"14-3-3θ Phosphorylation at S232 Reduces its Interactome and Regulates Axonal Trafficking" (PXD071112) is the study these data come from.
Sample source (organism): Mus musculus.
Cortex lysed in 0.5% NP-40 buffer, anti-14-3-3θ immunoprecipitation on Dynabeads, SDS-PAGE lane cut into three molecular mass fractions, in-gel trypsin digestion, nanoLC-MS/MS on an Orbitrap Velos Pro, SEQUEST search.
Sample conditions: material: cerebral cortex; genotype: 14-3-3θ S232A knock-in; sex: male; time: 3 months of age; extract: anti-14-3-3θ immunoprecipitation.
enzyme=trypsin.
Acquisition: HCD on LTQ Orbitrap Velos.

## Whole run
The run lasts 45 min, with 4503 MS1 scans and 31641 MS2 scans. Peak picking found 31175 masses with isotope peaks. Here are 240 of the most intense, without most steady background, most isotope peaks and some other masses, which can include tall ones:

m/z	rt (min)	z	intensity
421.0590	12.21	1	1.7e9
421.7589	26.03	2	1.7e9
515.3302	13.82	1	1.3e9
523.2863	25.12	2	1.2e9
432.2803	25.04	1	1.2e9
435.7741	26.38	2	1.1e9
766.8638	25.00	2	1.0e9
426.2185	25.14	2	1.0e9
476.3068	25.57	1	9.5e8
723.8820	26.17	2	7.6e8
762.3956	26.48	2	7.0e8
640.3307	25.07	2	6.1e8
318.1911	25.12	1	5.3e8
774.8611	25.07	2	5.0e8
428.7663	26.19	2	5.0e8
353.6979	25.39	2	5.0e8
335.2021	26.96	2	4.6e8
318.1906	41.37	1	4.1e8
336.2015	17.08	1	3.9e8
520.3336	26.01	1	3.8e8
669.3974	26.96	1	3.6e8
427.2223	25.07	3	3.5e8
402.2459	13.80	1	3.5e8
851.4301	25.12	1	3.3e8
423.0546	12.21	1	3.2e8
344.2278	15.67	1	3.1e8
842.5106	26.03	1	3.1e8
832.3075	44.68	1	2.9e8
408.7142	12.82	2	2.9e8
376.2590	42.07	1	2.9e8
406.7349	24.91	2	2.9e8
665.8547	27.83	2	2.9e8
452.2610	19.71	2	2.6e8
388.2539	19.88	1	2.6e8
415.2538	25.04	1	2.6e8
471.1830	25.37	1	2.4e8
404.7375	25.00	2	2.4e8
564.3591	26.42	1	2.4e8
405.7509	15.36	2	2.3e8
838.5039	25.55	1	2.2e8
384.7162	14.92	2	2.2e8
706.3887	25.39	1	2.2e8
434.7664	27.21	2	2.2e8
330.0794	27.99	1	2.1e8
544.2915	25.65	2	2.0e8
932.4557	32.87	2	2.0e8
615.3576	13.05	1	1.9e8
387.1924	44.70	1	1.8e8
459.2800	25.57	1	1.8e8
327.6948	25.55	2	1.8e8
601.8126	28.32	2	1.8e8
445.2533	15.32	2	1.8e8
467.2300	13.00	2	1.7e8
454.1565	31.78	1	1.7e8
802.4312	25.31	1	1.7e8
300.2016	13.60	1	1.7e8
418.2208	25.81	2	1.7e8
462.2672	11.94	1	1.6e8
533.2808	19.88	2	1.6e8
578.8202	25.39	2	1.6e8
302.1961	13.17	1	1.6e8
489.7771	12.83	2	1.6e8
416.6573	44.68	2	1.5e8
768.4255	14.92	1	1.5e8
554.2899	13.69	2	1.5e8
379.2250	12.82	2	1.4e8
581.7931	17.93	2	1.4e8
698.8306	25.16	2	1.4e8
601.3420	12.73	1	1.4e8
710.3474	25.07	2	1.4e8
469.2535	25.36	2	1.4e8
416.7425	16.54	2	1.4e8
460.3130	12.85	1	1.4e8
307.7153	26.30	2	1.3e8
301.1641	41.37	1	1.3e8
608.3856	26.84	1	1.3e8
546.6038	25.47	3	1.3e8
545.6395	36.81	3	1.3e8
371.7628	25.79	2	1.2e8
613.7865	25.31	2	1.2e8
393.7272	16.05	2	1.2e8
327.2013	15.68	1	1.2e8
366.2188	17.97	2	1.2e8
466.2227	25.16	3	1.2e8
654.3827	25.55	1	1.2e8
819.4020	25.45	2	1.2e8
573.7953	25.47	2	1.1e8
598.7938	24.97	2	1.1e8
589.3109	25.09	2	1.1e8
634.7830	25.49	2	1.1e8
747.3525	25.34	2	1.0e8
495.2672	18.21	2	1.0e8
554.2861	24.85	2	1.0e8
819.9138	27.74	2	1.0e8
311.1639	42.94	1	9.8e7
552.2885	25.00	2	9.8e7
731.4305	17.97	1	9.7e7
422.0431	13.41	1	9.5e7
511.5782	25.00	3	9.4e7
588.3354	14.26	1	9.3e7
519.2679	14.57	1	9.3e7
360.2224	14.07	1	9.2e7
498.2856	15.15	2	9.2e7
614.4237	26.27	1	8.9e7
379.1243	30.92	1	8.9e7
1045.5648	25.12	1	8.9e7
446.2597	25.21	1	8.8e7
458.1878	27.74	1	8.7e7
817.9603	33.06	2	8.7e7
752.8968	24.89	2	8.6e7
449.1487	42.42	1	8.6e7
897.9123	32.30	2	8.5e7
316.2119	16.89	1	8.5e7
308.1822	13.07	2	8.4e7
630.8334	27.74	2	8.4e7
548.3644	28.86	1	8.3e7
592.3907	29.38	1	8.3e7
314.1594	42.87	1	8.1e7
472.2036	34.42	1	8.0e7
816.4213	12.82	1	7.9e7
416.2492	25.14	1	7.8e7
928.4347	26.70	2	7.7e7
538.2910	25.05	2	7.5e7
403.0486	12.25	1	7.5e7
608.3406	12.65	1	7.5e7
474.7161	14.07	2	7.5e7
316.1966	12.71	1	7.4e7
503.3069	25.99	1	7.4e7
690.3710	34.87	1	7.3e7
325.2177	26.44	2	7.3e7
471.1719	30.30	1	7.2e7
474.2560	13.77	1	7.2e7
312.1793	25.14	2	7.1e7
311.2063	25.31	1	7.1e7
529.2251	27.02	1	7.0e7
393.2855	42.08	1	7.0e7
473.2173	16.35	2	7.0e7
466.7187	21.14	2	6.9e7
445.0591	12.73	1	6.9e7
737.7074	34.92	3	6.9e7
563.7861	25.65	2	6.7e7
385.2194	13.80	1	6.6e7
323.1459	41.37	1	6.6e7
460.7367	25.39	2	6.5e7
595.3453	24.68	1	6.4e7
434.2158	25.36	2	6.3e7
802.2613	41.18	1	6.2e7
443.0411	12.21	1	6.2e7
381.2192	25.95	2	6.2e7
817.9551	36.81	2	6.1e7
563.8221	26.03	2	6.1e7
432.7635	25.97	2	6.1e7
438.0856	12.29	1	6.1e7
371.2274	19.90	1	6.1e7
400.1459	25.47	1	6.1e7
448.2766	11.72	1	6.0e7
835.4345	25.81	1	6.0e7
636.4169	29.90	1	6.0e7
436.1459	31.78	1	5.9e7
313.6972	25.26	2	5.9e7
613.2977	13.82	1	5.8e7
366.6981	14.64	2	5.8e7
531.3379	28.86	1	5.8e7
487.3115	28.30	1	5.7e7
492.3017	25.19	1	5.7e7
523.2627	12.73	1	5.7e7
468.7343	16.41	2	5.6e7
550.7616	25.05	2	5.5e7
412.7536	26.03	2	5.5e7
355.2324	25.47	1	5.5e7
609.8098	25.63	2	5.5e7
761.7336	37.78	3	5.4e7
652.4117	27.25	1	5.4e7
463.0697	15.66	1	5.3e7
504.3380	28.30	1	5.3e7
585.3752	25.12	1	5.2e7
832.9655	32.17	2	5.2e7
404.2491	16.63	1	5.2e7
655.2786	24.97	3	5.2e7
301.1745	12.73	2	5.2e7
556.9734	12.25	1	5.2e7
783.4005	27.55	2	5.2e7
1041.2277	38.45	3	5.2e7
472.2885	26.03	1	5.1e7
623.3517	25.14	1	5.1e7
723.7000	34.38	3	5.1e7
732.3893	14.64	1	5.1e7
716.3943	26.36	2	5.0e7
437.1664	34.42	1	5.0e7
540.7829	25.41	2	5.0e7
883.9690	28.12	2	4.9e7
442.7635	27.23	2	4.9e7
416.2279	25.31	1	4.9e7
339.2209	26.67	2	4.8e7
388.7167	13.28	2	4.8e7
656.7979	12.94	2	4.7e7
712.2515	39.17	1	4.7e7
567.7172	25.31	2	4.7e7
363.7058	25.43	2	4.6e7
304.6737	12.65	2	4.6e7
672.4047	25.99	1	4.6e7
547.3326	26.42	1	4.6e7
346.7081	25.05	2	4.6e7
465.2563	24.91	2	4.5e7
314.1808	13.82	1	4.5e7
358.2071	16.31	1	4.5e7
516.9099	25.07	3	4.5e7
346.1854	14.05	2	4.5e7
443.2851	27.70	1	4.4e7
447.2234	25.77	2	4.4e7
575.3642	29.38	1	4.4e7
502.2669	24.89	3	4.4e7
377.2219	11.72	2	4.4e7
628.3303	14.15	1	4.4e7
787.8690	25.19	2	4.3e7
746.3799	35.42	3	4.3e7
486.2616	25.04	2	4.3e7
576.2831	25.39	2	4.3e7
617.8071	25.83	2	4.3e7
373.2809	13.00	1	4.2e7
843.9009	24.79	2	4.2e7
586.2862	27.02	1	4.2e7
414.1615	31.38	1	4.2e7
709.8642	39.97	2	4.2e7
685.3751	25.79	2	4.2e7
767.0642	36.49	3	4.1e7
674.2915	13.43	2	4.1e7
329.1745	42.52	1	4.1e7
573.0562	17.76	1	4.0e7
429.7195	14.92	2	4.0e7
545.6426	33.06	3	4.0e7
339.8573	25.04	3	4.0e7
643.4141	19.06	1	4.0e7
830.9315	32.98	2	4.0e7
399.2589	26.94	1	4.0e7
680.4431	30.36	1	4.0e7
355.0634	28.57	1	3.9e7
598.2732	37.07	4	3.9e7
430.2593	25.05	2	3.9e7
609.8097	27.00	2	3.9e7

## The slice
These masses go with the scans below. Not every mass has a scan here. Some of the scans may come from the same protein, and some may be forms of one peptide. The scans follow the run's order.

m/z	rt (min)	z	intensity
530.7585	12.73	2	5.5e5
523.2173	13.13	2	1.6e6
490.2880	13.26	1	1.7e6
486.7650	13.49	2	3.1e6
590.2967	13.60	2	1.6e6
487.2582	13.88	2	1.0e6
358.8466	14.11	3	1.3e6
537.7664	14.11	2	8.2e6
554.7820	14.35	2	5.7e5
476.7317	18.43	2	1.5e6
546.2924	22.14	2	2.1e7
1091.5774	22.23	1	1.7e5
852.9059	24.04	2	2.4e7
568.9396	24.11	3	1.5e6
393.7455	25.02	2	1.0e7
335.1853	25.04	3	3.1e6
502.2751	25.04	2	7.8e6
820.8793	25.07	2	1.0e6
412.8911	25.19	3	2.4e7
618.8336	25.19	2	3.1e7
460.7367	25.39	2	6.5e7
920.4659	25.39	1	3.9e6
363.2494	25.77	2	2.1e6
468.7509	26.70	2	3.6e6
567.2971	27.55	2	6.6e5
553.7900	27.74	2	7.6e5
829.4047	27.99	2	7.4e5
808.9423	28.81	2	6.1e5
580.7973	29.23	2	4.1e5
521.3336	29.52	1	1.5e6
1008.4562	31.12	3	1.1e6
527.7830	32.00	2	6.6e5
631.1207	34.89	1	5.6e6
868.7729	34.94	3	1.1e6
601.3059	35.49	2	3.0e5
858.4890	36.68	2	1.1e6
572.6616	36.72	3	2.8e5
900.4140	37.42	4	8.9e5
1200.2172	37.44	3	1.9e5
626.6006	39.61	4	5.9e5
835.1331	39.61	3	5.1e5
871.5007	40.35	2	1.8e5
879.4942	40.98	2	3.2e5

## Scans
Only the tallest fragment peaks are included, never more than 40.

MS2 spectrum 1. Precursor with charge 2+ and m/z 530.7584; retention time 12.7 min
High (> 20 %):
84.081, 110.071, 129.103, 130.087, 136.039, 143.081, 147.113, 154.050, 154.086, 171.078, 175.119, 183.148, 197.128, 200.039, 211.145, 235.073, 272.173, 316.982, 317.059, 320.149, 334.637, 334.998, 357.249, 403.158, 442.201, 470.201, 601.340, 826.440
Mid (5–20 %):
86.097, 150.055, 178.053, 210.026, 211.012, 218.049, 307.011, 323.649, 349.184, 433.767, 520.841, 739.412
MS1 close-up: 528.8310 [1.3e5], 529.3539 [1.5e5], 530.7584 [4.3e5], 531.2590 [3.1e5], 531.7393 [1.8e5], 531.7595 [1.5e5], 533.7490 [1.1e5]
Annotation: y(1)+ = 147.113; y(3)+ = 357.249; y(7)+ = 739.412; y(8)+ = 826.440; b(2)+ = 235.073; y(1)-H2O+ = 129.103; y(1)-NH3+ = 130.087; imm. K-NH3 = 84.081; imm. L/I = 86.097; imm. H = 110.071
Sequence: SM[Oxidation]STSGHPIK (0.90)

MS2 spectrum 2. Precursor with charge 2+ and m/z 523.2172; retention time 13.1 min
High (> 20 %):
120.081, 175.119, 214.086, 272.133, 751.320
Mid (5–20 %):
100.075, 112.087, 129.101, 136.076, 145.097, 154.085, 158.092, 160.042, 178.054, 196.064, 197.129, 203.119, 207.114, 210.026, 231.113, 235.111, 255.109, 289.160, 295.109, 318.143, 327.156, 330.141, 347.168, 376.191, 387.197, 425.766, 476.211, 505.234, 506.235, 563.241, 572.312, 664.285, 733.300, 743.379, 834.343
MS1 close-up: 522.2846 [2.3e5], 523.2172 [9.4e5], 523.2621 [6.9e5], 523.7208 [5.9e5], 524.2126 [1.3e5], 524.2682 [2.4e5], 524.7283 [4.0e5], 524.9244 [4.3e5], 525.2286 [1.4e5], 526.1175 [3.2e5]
Annotation: y(1)+ = 175.119; y(3)+ = 347.168; y(4)+ = 476.211; y(5)+ = 563.241; y(6)+ = 664.285; y(7)+ = 751.320; b(2)+ = 295.109; y(1)-NH3+ = 158.092; y(2)-H2O+ = 272.133; y(3)-NH3+ = 330.141; y(7)-H2O+ = 733.300; b(2)-CH4SO+ = 231.113; b(3)-CH4SO+ = 318.143; imm. R-NH3 = 112.087; imm. F = 120.081
Sequence: FM[Oxidation]STSEGDR (0.75)

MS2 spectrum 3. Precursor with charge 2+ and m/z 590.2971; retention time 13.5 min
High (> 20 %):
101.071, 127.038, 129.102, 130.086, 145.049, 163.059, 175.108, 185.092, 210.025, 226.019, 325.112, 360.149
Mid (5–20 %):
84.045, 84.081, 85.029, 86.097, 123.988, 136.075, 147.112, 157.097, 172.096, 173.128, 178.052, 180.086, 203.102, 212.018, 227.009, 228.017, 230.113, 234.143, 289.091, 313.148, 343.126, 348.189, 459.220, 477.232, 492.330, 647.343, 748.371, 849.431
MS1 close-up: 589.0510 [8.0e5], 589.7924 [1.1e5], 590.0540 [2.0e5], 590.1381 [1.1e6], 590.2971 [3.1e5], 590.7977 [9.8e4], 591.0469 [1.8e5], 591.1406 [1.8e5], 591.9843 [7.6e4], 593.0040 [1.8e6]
Annotation: y(1)+ = 147.112; y(2)+ = 234.143; y(3)+ = 348.189; y(4)+ = 477.232; y(6)+ = 647.343; y(7)+ = 748.371; y(8)+ = 849.431; b(2)+ = 203.102; y(1)-H2O+ = 129.102; y(1)-NH3+ = 130.086; y(4)-H2O+ = 459.220; b(2)-H2O+ = 185.092; b(3)-H2O+ = 313.148; a(2)+ = 175.108; imm. E-H2O = 84.045; imm. K-NH3 = 84.081; imm. L/I = 86.097; imm. Q = 101.071
Sequence: TTQTTGIENSK (0.99)

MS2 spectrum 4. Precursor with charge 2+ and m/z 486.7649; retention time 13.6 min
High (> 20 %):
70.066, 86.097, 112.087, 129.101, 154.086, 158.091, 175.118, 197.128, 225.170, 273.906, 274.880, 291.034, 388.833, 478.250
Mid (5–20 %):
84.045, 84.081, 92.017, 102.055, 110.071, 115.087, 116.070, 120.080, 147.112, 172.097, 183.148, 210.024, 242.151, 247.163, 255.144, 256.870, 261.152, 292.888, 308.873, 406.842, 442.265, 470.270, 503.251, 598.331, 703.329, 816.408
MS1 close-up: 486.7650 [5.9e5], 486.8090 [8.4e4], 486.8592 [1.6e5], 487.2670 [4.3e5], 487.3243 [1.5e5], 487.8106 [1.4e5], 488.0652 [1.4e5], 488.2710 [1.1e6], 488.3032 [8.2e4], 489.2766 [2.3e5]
Annotation: y(1)+ = 175.118; y(4)+ = 503.251; y(6)+ = 703.329; y(7)+ = 816.408; b(4)+ = 470.270; b(5)+ = 598.331; y(1)-NH3+ = 158.091; p-NH3++ = 478.250; imm. E-H2O = 84.045; imm. L/I = 86.097; imm. E = 102.055; imm. R-NH3 = 112.087
Sequence: RLAEQAER (0.98)

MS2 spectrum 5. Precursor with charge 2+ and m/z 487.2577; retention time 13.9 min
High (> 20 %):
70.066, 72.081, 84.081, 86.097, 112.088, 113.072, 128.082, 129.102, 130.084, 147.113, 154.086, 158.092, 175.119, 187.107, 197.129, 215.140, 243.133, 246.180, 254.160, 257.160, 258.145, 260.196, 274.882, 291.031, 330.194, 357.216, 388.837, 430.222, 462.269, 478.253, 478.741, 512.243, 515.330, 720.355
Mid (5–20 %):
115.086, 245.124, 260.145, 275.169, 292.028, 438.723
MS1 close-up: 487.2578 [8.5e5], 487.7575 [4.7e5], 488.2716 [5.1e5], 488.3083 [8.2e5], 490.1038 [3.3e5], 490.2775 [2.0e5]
Annotation: y(1)+ = 175.119; y(4)+ = 462.269; y(6)+ = 720.355; y(7)++ = 438.723; b(2)+ = 254.160; b(4)+ = 512.243; y(1)-NH3+ = 158.092; y(2)-NH3+ = 245.124; y(7)-NH3++ = 430.222; p-H2O++ = 478.253; p-NH3++ = 478.741; imm. P = 70.066; imm. L/I = 86.097; imm. R-NH3 = 112.088
Sequence: PREELSSR (0.95)

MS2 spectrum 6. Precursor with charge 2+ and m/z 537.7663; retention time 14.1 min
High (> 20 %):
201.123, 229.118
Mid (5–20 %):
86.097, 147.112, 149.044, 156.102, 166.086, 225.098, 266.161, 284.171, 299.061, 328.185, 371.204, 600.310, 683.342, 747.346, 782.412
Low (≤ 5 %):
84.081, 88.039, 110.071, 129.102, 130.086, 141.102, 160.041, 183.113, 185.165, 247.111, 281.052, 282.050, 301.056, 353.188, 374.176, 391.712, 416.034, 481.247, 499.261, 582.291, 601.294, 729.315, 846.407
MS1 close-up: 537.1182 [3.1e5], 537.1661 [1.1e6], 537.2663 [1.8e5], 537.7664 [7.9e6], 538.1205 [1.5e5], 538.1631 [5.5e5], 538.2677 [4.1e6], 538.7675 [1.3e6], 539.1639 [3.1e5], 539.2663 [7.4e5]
Annotation: y(1)+ = 147.112; y(2)+ = 284.171; y(3)+ = 371.204; y(4)+ = 499.261; y(5)+ = 600.310; y(6)+ = 747.346; y(6)++ = 374.176; y(7)+ = 846.407; b(2)+ = 229.118; b(3)+ = 328.185; y(1)-H2O+ = 129.102; y(1)-NH3+ = 130.086; y(2)-H2O+ = 266.161; y(3)-H2O+ = 353.188; y(4)-H2O+ = 481.247; y(5)-H2O+ = 582.291; y(6)-CH4SO+ = 683.342; y(7)-CH4SO+ = 782.412; a(1)+ = 88.039; a(2)+ = 201.123; internal SH = 225.098; internal VM[Oxidation] = 247.111; imm. K-NH3 = 84.081; imm. L/I = 86.097; imm. H = 110.071
Sequence: DIVM[Oxidation]TQSHK (0.99)

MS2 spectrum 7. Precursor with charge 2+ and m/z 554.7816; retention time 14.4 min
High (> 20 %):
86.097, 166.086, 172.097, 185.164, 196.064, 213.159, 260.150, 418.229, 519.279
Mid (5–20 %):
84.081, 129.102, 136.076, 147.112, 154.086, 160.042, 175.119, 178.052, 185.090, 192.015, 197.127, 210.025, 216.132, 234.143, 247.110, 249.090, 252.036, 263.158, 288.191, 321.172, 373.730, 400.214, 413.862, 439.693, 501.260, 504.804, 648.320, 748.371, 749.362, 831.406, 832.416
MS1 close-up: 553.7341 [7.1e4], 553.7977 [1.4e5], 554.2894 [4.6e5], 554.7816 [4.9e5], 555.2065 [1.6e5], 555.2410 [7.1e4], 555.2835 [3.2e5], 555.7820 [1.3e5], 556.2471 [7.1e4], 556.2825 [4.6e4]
Annotation: y(1)+ = 147.112; y(2)+ = 234.143; y(3)+ = 321.172; y(4)+ = 418.229; y(5)+ = 519.279; y(6)+ = 648.320; y(7)+ = 749.362; b(2)+ = 213.159; y(1)-H2O+ = 129.102; y(2)-H2O+ = 216.132; y(4)-H2O+ = 400.214; y(5)-H2O+ = 501.260; y(8)-H2O++ = 439.693; a(2)+ = 185.164; internal PS = 185.090; internal VM[Oxidation] = 247.110; internal M[Oxidation]T = 249.090; imm. K-NH3 = 84.081; imm. L/I = 86.097
Sequence: IVM[Oxidation]TQ[Deamidated]TPSSK (0.99)

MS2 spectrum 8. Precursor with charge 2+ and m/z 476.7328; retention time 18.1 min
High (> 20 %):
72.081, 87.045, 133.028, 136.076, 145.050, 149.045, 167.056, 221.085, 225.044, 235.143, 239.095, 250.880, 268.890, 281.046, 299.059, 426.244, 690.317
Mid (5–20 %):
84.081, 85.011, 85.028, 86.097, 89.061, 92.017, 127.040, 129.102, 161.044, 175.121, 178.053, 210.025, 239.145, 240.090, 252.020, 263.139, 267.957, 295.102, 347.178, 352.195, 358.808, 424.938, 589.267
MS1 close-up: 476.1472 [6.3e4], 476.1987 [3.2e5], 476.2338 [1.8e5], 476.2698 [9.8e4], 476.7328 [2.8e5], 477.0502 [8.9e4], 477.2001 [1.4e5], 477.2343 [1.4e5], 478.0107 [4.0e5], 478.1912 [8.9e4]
Annotation: y(1)+ = 175.121; y(4)+ = 426.244; y(5)+ = 589.267; y(6)+ = 690.317; b(2)+ = 263.139; y(3)-NH3+ = 352.195; a(2)+ = 235.143; imm. V = 72.081; imm. Y = 136.076
Sequence: VYTM[Dioxidation]GPPR (0.55)

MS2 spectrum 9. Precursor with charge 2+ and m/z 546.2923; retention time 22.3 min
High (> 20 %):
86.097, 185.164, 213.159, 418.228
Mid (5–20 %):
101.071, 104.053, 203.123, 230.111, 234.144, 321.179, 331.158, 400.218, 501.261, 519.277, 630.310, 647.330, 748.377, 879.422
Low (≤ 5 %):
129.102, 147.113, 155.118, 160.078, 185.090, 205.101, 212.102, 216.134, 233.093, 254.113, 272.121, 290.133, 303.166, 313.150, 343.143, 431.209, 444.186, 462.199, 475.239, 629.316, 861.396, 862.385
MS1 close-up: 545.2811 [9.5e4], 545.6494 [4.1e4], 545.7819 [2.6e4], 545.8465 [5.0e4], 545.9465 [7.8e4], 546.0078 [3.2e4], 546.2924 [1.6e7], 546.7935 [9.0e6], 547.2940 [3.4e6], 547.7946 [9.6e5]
Relative to scan 7, the neutral mass is about 16.98 Da lighter. Recurring here: that scan's b(2)+, y(1)+, y(2)+, y(3)+, y(4)+ and y(5)+.
Annotation: y(1)+ = 147.113; y(2)+ = 234.144; y(3)+ = 321.179; y(4)+ = 418.228; y(5)+ = 519.277; y(6)+ = 647.330; y(7)+ = 748.377; y(8)+ = 879.422; b(2)+ = 213.159; y(1)-H2O+ = 129.102; y(2)-H2O+ = 216.134; y(3)-H2O+ = 303.166; y(4)-H2O+ = 400.218; y(5)-H2O+ = 501.261; y(6)-NH3+ = 630.310; y(8)-H2O++ = 431.209; a(2)+ = 185.164; internal PS = 185.090; internal MT-CO = 205.101; internal TQ-H2O = 212.102; internal TQ = 230.111; internal MT = 233.093; internal TQT-H2O = 313.150; internal TQT = 331.158; internal MTQT = 462.199; imm. L/I = 86.097; imm. Q = 101.071; imm. M = 104.053
Sequence: IVMTQTPSSK (0.99)

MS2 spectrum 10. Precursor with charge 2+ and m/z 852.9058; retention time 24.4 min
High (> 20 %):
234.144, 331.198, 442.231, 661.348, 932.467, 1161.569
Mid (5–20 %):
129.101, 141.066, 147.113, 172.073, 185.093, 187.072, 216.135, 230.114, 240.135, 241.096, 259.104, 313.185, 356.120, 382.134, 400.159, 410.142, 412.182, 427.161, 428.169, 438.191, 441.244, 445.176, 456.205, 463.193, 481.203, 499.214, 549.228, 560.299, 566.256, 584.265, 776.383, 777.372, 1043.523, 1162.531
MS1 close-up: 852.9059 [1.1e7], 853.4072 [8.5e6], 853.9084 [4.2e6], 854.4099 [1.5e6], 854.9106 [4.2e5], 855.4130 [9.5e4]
Annotation: y(1)+ = 147.113; y(2)+ = 234.144; y(3)+ = 331.198; y(5)+ = 560.299; y(6)+ = 661.348; y(7)+ = 776.383; y(9)+ = 932.467; y(11)+ = 1161.569; b(2)+ = 187.072; b(5)+ = 445.176; y(1)-H2O+ = 129.101; y(2)-H2O+ = 216.135; y(3)-H2O+ = 313.185; y(4)-H2O+ = 441.244; y(4)-NH3+ = 442.231; b(5)-H2O+ = 427.161; internal GN = 172.073; internal PS = 185.093; internal TQ = 230.114; internal GNS = 259.104
Sequence: ADGNSVTQGVDTTQPSK (0.99)

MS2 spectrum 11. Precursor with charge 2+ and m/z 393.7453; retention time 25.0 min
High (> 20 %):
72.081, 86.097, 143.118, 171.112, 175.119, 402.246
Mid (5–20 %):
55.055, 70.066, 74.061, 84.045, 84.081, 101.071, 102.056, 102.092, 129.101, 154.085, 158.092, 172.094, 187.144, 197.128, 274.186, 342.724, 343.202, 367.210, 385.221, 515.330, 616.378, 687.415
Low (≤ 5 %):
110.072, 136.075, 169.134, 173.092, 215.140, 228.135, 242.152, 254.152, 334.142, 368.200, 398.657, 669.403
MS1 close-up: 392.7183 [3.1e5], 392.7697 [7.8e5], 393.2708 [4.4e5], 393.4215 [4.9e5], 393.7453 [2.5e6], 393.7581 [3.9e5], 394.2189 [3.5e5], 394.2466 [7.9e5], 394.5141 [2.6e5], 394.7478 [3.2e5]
Annotation: y(1)+ = 175.119; y(2)+ = 274.186; y(5)+ = 515.330; y(6)+ = 616.378; b(2)+ = 171.112; y(1)-NH3+ = 158.092; b(3)-H2O+ = 254.152; a(2)+ = 143.118; internal TA = 173.092; internal AAV = 242.152; imm. V = 72.081; imm. T = 74.061; imm. L/I = 86.097
Sequence: IGTAAVVR (0.40)

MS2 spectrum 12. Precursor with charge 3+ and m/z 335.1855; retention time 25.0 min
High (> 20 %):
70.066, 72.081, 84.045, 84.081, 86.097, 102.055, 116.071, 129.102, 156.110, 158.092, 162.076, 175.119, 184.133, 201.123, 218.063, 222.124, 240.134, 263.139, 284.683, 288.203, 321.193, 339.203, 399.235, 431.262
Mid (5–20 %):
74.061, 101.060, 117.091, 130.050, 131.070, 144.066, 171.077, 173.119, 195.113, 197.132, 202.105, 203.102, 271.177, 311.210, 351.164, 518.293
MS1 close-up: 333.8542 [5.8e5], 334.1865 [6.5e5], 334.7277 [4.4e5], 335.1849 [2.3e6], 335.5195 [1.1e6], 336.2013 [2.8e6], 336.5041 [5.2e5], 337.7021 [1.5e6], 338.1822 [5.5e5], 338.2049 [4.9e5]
Annotation: y(1)+ = 175.119; y(2)+ = 288.203; y(4)+ = 518.293; y(1)-NH3+ = 158.092; y(2)-NH3+ = 271.177; y(3)-H2O+ = 399.235; b(2)-H2O+ = 240.134; b(3)-H2O+ = 339.203; a(1)+ = 102.055; imm. V = 72.081; imm. T = 74.061; imm. E-H2O = 84.045; imm. K-NH3 = 84.081; imm. L/I = 86.097
Sequence: EKVETELR (0.90)

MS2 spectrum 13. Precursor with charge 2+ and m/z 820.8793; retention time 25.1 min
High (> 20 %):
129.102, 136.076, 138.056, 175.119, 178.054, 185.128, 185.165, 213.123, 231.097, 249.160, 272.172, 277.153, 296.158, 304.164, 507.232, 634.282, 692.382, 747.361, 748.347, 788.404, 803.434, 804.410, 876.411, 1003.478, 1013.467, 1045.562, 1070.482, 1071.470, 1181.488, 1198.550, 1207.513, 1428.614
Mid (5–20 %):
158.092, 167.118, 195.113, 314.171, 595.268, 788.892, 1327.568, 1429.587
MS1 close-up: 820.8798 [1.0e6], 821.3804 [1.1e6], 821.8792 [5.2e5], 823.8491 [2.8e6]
Annotation: y(1)+ = 175.119; y(2)+ = 304.164; y(5)+ = 634.282; y(6)+ = 747.361; y(7)+ = 876.411; y(8)+ = 1013.467; y(8)++ = 507.232; y(9)+ = 1070.482; y(10)+ = 1198.550; y(11)+ = 1327.568; y(12)+ = 1428.614; b(2)+ = 213.123; b(3)+ = 314.171; y(1)-NH3+ = 158.092; b(2)-H2O+ = 195.113; b(3)-H2O+ = 296.158; a(2)+ = 185.128; internal TE = 231.097
Sequence: [Acetyl]-AVTEQGHELSNEER (0.85)

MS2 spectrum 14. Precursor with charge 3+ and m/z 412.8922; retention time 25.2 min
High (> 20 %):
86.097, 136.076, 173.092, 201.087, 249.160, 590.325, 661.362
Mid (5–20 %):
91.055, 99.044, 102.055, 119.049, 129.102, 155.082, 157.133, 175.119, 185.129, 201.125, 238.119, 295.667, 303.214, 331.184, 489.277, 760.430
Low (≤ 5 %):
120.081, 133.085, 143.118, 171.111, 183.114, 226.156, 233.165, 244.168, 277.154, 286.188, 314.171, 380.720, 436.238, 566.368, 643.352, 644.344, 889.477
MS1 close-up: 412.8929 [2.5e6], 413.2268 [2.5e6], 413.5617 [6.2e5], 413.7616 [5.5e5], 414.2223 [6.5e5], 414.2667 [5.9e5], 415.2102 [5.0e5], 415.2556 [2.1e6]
Annotation: y(1)+ = 175.119; y(2)+ = 303.214; y(4)+ = 489.277; y(5)+ = 590.325; y(5)++ = 295.667; y(6)+ = 661.362; y(6)++ = 331.184; y(7)+ = 760.430; y(7)++ = 380.720; y(8)+ = 889.477; b(2)+ = 277.154; y(2)-NH3+ = 286.188; y(6)-H2O+ = 643.352; y(8)-H2O++ = 436.238; a(2)+ = 249.160; internal AT-H2O = 155.082; internal LA-CO = 157.133; internal AT = 173.092; internal LA = 185.129; internal AE = 201.087; internal LAE = 314.171; imm. L/I = 86.097; imm. E = 102.055; imm. Y = 136.076
Sequence: YLAEVATGEKR (0.99)

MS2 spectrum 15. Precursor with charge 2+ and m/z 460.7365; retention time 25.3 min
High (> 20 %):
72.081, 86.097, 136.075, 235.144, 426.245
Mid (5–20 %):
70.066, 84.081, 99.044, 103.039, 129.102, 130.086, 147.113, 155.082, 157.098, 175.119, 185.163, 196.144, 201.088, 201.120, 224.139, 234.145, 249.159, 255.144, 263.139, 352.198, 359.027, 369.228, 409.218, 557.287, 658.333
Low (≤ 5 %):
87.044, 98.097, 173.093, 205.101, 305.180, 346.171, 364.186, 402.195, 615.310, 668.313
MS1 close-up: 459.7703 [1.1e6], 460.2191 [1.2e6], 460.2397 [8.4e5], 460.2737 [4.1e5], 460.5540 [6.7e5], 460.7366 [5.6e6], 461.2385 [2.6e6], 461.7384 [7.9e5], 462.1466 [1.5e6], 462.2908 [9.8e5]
Annotation: y(1)+ = 175.119; y(3)+ = 369.228; y(4)+ = 426.245; y(5)+ = 557.287; y(6)+ = 658.333; b(2)+ = 263.139; b(3)+ = 364.186; y(2)-NH3+ = 255.144; y(3)-NH3+ = 352.198; y(4)-NH3+ = 409.218; y(7)-H2O++ = 402.195; b(3)-H2O+ = 346.171; a(2)+ = 235.144; internal GP = 155.082; imm. P = 70.066; imm. V = 72.081; imm. Y = 136.075
Sequence: VYTMGPPR (0.99)

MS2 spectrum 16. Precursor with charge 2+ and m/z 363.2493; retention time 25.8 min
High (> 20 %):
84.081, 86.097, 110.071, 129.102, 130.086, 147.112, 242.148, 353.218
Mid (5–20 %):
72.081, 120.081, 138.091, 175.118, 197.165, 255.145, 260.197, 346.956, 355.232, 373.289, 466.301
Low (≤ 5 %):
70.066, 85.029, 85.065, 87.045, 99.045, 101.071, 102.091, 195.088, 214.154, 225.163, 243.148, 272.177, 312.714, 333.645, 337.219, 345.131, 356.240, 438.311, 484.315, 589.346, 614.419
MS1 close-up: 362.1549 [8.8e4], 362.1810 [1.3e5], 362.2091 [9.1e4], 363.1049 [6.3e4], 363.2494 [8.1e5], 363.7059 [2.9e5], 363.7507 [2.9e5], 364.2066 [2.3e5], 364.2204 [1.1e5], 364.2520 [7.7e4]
Annotation: none made
Sequence: unknown

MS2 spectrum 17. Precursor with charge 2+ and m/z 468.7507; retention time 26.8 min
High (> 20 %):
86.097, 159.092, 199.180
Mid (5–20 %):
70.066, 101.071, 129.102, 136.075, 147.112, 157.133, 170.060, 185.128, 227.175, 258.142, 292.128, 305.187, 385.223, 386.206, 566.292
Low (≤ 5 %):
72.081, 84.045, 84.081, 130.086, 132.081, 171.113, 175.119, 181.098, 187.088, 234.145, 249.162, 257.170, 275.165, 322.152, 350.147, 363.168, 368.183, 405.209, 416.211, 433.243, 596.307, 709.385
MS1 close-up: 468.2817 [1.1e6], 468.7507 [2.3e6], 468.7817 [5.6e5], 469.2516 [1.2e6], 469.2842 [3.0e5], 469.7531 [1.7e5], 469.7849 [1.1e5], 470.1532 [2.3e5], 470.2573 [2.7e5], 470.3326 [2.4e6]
Annotation: none made
Sequence: not identified

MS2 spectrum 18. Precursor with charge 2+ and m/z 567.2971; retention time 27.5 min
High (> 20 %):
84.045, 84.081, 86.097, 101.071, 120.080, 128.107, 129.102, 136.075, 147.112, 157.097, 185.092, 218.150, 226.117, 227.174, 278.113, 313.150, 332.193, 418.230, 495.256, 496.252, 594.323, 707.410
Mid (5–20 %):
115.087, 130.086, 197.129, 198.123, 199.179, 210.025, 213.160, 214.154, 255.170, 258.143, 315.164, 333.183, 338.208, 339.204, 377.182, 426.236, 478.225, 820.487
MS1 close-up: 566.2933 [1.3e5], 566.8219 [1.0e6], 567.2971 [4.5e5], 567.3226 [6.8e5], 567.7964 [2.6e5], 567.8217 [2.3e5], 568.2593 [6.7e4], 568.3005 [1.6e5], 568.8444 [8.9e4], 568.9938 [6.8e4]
Against scan 9, this peptide measures about 42.01 Da heavier. Shared peaks include that scan's y(1)+ and y(4)+. Shifted by that mass: scan 9's b(2)+ to 255.170.
Annotation: y(1)+ = 147.112; y(4)+ = 418.230; b(2)+ = 255.170; y(1)-H2O+ = 129.102; y(1)-NH3+ = 130.086; y(6)-H2O++ = 315.164; a(1)+ = 128.107; a(2)+ = 227.174; imm. Q-NH3 = 84.045; imm. K-NH3 = 84.081; imm. L/I = 86.097; imm. Q = 101.071
Sequence: [Acetyl]-IVMTQTPSSK (0.90)
Probably mixed in: SPQLLVYNAK, charge 2, m/z 566.82; its peaks: b(2)+ = 185.092; y(2)+ = 218.150; b(3)+ = 313.150; y(3)+ = 332.193; b(4)+ = 426.236; y(4)+ = 495.256; y(5)+ = 594.323; y(6)+ = 707.410; y(7)+ = 820.487

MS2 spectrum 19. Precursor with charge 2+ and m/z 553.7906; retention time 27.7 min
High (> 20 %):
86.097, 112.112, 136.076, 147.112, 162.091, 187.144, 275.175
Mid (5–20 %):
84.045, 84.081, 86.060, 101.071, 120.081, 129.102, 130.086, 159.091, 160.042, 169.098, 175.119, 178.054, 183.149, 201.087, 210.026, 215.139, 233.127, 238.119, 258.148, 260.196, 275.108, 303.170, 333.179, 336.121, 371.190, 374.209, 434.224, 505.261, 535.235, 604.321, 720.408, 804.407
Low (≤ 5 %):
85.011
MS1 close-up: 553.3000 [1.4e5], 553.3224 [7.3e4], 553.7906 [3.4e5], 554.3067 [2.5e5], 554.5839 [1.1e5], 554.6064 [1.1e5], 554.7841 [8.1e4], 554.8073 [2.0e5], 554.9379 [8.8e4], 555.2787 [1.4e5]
Annotation: y(1)+ = 147.112; y(3)+ = 333.179; y(4)+ = 434.224; y(5)+ = 505.261; y(6)+ = 604.321; y(8)+ = 804.407; b(2)+ = 303.170; b(3)+ = 374.209; y(1)-H2O+ = 129.102; y(1)-NH3+ = 130.086; y(2)-H2O+ = 258.148; a(1)+ = 162.091; a(2)+ = 275.175; internal AE = 201.087; internal AEVA = 371.190; imm. E-H2O = 84.045; imm. K-NH3 = 84.081; imm. L/I = 86.097; imm. Y = 136.076
Sequence: [Delta:H(2)C(2)]-YLAEVATGEK (0.85)

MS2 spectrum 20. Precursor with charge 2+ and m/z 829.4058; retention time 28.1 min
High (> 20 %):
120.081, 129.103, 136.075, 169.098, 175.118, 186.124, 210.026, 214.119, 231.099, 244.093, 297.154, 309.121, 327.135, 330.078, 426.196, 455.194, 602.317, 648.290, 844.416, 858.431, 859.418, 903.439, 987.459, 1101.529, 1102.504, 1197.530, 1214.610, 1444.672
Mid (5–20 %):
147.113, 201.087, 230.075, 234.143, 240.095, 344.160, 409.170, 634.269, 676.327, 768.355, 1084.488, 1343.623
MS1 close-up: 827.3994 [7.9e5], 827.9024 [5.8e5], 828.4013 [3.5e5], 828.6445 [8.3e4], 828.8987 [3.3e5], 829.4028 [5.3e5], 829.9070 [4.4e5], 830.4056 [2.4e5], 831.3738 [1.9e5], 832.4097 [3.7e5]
Annotation: y(1)+ = 175.118; y(5)+ = 648.290; y(7)+ = 858.431; y(8)+ = 987.459; y(9)+ = 1101.529; y(10)+ = 1214.610; y(11)+ = 1343.623; y(12)+ = 1444.672; b(2)+ = 214.119; y(9)-NH3+ = 1084.488; b(3)-H2O+ = 297.154; b(4)-H2O+ = 426.196; a(2)+ = 186.124; internal TE = 231.099; internal NE = 244.093
Sequence: NVTELNEPLSNEE[Methyl]R (0.40) / NVTELNEPLSNE[Methyl]ER (0.35) / NVTELNE[Methyl]PLSNEER (0.10)
Localization is not certain.

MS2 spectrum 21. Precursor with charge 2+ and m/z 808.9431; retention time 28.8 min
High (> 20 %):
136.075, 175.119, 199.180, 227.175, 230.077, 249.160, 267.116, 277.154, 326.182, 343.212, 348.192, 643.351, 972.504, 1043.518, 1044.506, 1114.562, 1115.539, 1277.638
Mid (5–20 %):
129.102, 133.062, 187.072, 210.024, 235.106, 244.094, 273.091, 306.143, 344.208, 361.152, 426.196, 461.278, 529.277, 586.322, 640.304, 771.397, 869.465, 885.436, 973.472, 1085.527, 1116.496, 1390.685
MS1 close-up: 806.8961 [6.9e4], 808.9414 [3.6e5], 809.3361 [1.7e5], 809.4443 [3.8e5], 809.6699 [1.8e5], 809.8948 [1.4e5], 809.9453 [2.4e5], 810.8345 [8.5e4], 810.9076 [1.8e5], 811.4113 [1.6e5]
Annotation: y(1)+ = 175.119; y(3)+ = 343.212; y(6)+ = 586.322; y(7)+ = 643.351; y(8)+ = 771.397; y(9)+ = 885.436; y(10)+ = 972.504; y(11)+ = 1043.518; y(12)+ = 1114.562; y(13)+ = 1277.638; y(14)+ = 1390.685; b(2)+ = 227.175; y(3)-NH3+ = 326.182; a(2)+ = 199.180; internal YA = 235.106; internal IY-CO = 249.160; internal IY = 277.154; internal YAA = 306.143; internal IYA = 348.192; internal LIYA = 461.278; imm. Y = 136.075
Sequence: LLIYAASNQGSGVPAR (0.99)

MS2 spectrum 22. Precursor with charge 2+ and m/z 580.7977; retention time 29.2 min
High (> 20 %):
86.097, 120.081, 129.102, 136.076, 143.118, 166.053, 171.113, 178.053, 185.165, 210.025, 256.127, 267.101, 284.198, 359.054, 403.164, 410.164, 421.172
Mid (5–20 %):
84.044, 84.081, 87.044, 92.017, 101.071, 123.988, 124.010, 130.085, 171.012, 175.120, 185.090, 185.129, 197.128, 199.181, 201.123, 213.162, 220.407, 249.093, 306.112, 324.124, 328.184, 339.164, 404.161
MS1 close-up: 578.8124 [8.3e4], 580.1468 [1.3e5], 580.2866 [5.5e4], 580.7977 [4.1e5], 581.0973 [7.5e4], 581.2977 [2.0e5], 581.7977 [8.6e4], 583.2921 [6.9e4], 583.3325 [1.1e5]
Annotation: y(1)+ = 166.053; y(2)+ = 267.101; y(3)+ = 324.124; y(4)+ = 421.172; b(2)+ = 171.113; b(3)+ = 284.198; y(2)-H2O+ = 249.093; y(3)-H2O+ = 306.112; y(4)-H2O+ = 403.164; a(2)+ = 143.118; internal PGT = 256.127; imm. E-H2O = 84.044; imm. L/I = 86.097
Sequence: AVLVDLEPGTM[Oxidation] (0.99)

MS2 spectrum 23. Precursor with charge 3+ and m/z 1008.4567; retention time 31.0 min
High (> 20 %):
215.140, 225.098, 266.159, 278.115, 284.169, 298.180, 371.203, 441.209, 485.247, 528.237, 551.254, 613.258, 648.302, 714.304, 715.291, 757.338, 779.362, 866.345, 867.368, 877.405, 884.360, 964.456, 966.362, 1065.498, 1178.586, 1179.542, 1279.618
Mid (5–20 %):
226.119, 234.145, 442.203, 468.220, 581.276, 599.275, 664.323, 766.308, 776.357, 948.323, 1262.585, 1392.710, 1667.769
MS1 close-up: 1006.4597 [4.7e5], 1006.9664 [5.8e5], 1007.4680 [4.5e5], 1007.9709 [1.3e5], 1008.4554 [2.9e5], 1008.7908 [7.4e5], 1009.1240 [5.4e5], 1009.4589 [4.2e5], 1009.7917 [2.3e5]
Annotation: y(2)+ = 284.169; y(3)+ = 371.203; y(4)+ = 485.247; y(5)+ = 648.302; y(6)+ = 776.357; y(7)+ = 877.405; y(8)+ = 964.456; y(9)+ = 1065.498; y(10)+ = 1178.586; y(11)+ = 1279.618; y(12)+ = 1392.710; b(4)+ = 441.209; b(5)+ = 528.237; b(6)+ = 599.275; b(7)+ = 714.304; b(9)+ = 966.362; y(2)-H2O+ = 266.159; y(4)-NH3+ = 468.220; y(11)-NH3+ = 1262.585; b(6)-H2O+ = 581.276; b(9)-H2O+ = 948.323; internal TL = 215.140; internal SH = 225.098; internal PQ = 226.119; internal YN = 278.115; internal PQNSAD = 613.258
Sequence: TPQNSADC[Trioxidation]TYNLSSTLTLTSTQYNSHK (0.80)

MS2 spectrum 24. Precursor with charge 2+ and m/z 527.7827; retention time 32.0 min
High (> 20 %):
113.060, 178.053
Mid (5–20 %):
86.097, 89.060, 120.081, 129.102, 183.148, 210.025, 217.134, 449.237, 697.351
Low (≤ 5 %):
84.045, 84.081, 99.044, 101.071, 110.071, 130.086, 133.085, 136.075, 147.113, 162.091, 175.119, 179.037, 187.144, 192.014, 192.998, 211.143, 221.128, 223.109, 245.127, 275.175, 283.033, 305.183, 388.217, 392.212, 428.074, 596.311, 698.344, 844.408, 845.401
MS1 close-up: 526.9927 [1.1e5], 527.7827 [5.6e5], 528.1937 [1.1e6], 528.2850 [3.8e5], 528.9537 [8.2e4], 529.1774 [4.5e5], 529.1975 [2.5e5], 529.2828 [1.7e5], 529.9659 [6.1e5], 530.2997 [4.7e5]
Annotation: y(1)+ = 147.113; y(3)+ = 305.183; y(4)+ = 392.212; y(5)+ = 449.237; y(6)+ = 596.311; y(7)+ = 697.351; y(8)+ = 844.408; b(2)+ = 211.143; y(1)-H2O+ = 129.102; y(1)-NH3+ = 130.086; a(2)+ = 183.148; imm. K-NH3 = 84.081; imm. L/I = 86.097; imm. F = 120.081
Sequence: IPFTFGSGTK (0.99)

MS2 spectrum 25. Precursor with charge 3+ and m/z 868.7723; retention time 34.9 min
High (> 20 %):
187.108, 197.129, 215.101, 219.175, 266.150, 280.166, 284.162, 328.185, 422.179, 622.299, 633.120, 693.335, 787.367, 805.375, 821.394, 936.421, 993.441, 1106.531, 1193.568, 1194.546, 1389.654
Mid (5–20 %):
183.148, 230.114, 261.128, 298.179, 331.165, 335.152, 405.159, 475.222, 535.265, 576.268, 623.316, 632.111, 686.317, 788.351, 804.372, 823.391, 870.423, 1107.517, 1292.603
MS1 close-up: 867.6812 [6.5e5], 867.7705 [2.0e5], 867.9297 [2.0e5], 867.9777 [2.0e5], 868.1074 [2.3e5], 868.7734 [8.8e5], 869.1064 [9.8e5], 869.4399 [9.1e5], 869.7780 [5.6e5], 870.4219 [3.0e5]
Annotation: none made
Sequence: unidentified

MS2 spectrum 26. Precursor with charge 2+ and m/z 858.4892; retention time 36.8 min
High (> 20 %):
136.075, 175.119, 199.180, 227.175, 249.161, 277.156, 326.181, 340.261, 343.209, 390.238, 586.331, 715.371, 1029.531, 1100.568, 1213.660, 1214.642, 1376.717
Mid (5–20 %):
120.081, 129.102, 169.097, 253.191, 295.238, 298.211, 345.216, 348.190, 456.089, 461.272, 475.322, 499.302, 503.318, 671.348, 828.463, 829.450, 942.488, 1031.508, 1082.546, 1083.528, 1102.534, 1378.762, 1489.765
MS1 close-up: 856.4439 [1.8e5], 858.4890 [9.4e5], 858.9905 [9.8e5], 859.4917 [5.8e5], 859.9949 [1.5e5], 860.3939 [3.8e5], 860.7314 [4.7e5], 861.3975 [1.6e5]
Annotation: y(1)+ = 175.119; y(3)+ = 343.209; y(5)+ = 499.302; y(6)+ = 586.331; y(7)+ = 715.371; y(8)+ = 828.463; y(9)+ = 942.488; y(10)+ = 1029.531; y(11)+ = 1100.568; y(12)+ = 1213.660; y(13)+ = 1376.717; b(2)+ = 227.175; b(3)+ = 340.261; b(4)+ = 503.318; y(3)-NH3+ = 326.181; y(11)-H2O+ = 1082.546; y(11)-NH3+ = 1083.528; a(2)+ = 199.180; internal PA = 169.097; internal IY-CO = 249.161; internal IY = 277.156; internal YLA = 348.190; internal LIY = 390.238; internal IYLA = 461.272; imm. Y = 136.075
Sequence: LLIYLASNLESGVPAR (0.99)

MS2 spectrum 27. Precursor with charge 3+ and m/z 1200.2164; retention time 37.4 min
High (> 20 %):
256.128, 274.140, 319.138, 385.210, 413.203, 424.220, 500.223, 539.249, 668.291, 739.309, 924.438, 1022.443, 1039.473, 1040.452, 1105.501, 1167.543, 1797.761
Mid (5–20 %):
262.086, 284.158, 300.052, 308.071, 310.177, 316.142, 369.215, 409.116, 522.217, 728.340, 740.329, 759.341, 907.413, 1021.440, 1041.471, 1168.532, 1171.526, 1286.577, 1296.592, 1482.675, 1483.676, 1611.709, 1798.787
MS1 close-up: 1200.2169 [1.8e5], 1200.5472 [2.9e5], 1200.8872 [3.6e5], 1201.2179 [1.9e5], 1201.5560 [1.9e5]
Annotation: y(2)+ = 310.177; y(3)+ = 424.220; y(4)+ = 539.249; y(5)+ = 668.291; y(8)+ = 924.438; y(9)+ = 1039.473; y(10)+ = 1167.543; y(11)+ = 1296.592; y(12)+ = 1482.675; y(13)+ = 1611.709; y(19)++ = 1105.501; b(3)+ = 274.140; y(4)-NH3+ = 522.217; y(8)-NH3+ = 907.413; y(9)-H2O+ = 1021.440; y(9)-NH3+ = 1022.443; b(3)-H2O+ = 256.128; b(4)-H2O+ = 369.215; internal TC[Carbamidomethyl] = 262.086; internal C[Carbamidomethyl]M[Oxidation] = 308.071; internal NGF = 319.138; internal PSDI = 413.203; y(12)+ 13C = 1483.676
Sequence: SVSLTC[Carbamidomethyl]M[Oxidation]INGFYPSDISVEWEKN[Deamidated]GKAEDNYK (0.85)

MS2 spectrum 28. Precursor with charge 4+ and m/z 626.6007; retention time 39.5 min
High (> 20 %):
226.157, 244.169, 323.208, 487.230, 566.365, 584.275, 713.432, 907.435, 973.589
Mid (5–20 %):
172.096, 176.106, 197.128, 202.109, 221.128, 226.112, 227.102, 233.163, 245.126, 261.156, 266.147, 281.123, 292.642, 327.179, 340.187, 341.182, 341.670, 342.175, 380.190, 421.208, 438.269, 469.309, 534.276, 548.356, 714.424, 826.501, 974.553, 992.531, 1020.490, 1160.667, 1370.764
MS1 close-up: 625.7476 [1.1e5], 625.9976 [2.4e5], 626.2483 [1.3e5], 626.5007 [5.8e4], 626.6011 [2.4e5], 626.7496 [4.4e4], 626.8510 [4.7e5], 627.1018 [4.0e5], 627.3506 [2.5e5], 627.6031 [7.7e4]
Annotation: y(2)+ = 244.169; y(4)+ = 469.309; y(5)+ = 566.365; y(6)+ = 713.432; y(8)+ = 973.589; y(13)+ = 1370.764; b(2)+ = 226.157; b(4)+ = 487.230; b(5)+ = 584.275; b(5)++ = 292.642; b(8)+ = 907.435; internal PE = 227.102; internal FP = 245.126; internal PPK = 323.208; internal PEL = 340.187; internal GPSV = 341.182; internal PPPE = 421.208
Sequence: KPTC[Carbamidomethyl]PPPELLGGPSVFIFPPKPK (0.90)

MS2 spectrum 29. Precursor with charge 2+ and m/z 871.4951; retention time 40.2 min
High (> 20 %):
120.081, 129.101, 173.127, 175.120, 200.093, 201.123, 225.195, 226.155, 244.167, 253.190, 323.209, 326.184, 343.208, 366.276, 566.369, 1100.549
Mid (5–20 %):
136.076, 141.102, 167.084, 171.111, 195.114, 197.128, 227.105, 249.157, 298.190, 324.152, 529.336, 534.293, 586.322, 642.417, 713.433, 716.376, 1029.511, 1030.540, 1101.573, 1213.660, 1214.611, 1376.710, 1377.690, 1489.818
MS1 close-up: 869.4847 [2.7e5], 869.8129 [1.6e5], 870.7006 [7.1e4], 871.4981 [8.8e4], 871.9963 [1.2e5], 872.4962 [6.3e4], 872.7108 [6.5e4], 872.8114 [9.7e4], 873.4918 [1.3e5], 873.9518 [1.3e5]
Annotation: y(1)+ = 175.120; y(3)+ = 343.208; y(6)+ = 586.322; y(11)+ = 1100.549; y(12)+ = 1213.660; y(13)+ = 1376.710; y(14)+ = 1489.818; b(2)+ = 253.190; b(3)+ = 366.276; b(4)+ = 529.336; b(5)+ = 642.417; y(3)-NH3+ = 326.184; a(2)+ = 225.195; internal VP = 197.128; imm. Y = 136.076
Sequence: [Delta:H(2)C(2)]-LLIYLASNLESGVPAR (0.40)

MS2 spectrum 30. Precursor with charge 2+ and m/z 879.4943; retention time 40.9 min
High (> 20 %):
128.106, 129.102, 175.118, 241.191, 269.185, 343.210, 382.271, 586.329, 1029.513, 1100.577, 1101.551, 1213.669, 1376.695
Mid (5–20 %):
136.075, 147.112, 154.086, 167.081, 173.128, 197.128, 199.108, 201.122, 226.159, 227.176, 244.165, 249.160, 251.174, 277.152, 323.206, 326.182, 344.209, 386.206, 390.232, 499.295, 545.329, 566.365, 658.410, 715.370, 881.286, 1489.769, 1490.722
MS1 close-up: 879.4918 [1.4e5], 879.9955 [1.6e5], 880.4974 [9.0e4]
Against scan 26, the neutral mass is about 42.01 Da heavier. The peaks in common include scan 26's y(3)+, y(5)+, y(6)+, y(7)+, y(10)+, y(11)+, y(12)+ and y(13)+. Moved by the same mass: scan 26's b(2)+ to 269.185, b(3)+ to 382.271, b(4)+ to 545.329.
Annotation: y(1)+ = 175.118; y(3)+ = 343.210; y(5)+ = 499.295; y(6)+ = 586.329; y(7)+ = 715.370; y(10)+ = 1029.513; y(11)+ = 1100.577; y(12)+ = 1213.669; y(13)+ = 1376.695; y(14)+ = 1489.769; b(2)+ = 269.185; b(3)+ = 382.271; b(4)+ = 545.329; b(5)+ = 658.410; y(3)-NH3+ = 326.182; b(2)-H2O+ = 251.174; a(1)+ = 128.106; a(2)+ = 241.191; internal VP = 197.128; internal LI = 227.176; internal IY-CO = 249.160; internal IY = 277.152; imm. Y = 136.075
Sequence: [Acetyl]-LLIYLASNLESGVPAR (0.85)

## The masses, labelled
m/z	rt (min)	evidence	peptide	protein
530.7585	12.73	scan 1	SM[Oxidation]STSGHPIK	Mark1
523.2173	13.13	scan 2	FM[Oxidation]STSEGDR (uncertain)	-
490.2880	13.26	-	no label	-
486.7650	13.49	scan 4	RLAEQAER	Ywhag (or a close relative)
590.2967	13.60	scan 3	TTQTTGIENSK	-
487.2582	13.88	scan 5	PREELSSR	-
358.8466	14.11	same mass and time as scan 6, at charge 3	DIVM[Oxidation]TQSHK	Igkv6-17
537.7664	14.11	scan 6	DIVM[Oxidation]TQSHK	Igkv6-17
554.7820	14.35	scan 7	IVM[Oxidation]TQ[Deamidated]TPSSK	-
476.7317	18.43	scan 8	VYTM[Dioxidation]GPPR (uncertain)	-
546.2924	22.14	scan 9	IVMTQTPSSK	-
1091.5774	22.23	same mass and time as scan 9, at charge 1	IVMTQTPSSK	-
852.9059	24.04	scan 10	ADGNSVTQGVDTTQPSK	-
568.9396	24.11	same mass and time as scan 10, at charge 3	ADGNSVTQGVDTTQPSK	-
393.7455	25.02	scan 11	IGTAAVVR (only a guess)	-
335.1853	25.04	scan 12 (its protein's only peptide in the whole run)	EKVETELR	Sfn (rests on one peptide)
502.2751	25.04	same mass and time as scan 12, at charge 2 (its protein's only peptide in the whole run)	EKVETELR	Sfn (rests on one peptide)
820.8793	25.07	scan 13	[Acetyl]-AVTEQGHELSNEER	Ywhab
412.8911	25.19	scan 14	YLAEVATGEKR	Ywhag
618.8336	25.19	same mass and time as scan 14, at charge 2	YLAEVATGEKR	Ywhag
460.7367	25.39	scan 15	VYTMGPPR	-
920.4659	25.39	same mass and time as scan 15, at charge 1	VYTMGPPR	-
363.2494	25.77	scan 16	no label	-
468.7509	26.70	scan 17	no label	-
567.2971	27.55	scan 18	[Acetyl]-IVMTQTPSSK	-
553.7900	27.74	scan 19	[Delta:H(2)C(2)]-YLAEVATGEK	Ywhag
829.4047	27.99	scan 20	NVTELNEPLSNEE[Methyl]R (site uncertain)	Ywhag
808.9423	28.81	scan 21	LLIYAASNQGSGVPAR	Ig kappa chain V-III region 50S10.1 (P03977)
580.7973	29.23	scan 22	AVLVDLEPGTM[Oxidation]	Tubb4b (or a close relative)
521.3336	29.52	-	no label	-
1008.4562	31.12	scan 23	TPQNSADC[Trioxidation]TYNLSSTLTLTSTQYNSHK (uncertain)	-
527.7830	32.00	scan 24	IPFTFGSGTK	a variant or close relative of MAb 44B1 light chain (A0A0E4B213)
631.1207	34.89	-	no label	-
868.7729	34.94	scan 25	no label	-
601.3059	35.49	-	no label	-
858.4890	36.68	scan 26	LLIYLASNLESGVPAR	Ig kappa chain V-III region ABPC 22/PC 9245 (P01662)
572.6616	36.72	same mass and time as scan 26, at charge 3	LLIYLASNLESGVPAR	Ig kappa chain V-III region ABPC 22/PC 9245 (P01662)
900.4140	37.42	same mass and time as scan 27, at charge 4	SVSLTC[Carbamidomethyl]M[Oxidation]INGFYPSDISVEWEKN[Deamidated]GKAEDNYK	-
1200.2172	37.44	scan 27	SVSLTC[Carbamidomethyl]M[Oxidation]INGFYPSDISVEWEKN[Deamidated]GKAEDNYK	-
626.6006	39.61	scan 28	KPTC[Carbamidomethyl]PPPELLGGPSVFIFPPKPK	-
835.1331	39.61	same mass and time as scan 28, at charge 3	KPTC[Carbamidomethyl]PPPELLGGPSVFIFPPKPK	-
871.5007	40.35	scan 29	[Delta:H(2)C(2)]-LLIYLASNLESGVPAR (only a guess)	Ig kappa chain V-III region ABPC 22/PC 9245 (P01662), if the peptide is right
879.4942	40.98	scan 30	[Acetyl]-LLIYLASNLESGVPAR	Ig kappa chain V-III region ABPC 22/PC 9245 (P01662)

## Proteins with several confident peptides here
- Scans 4, 14, 19 and 20: 4 peptides of 14-3-3 protein gamma (Ywhag, P61982). These scans cover residues 12-19, 29-42 and 133-143 of its 247 residues. 1 of the peptides could also come from a close relative.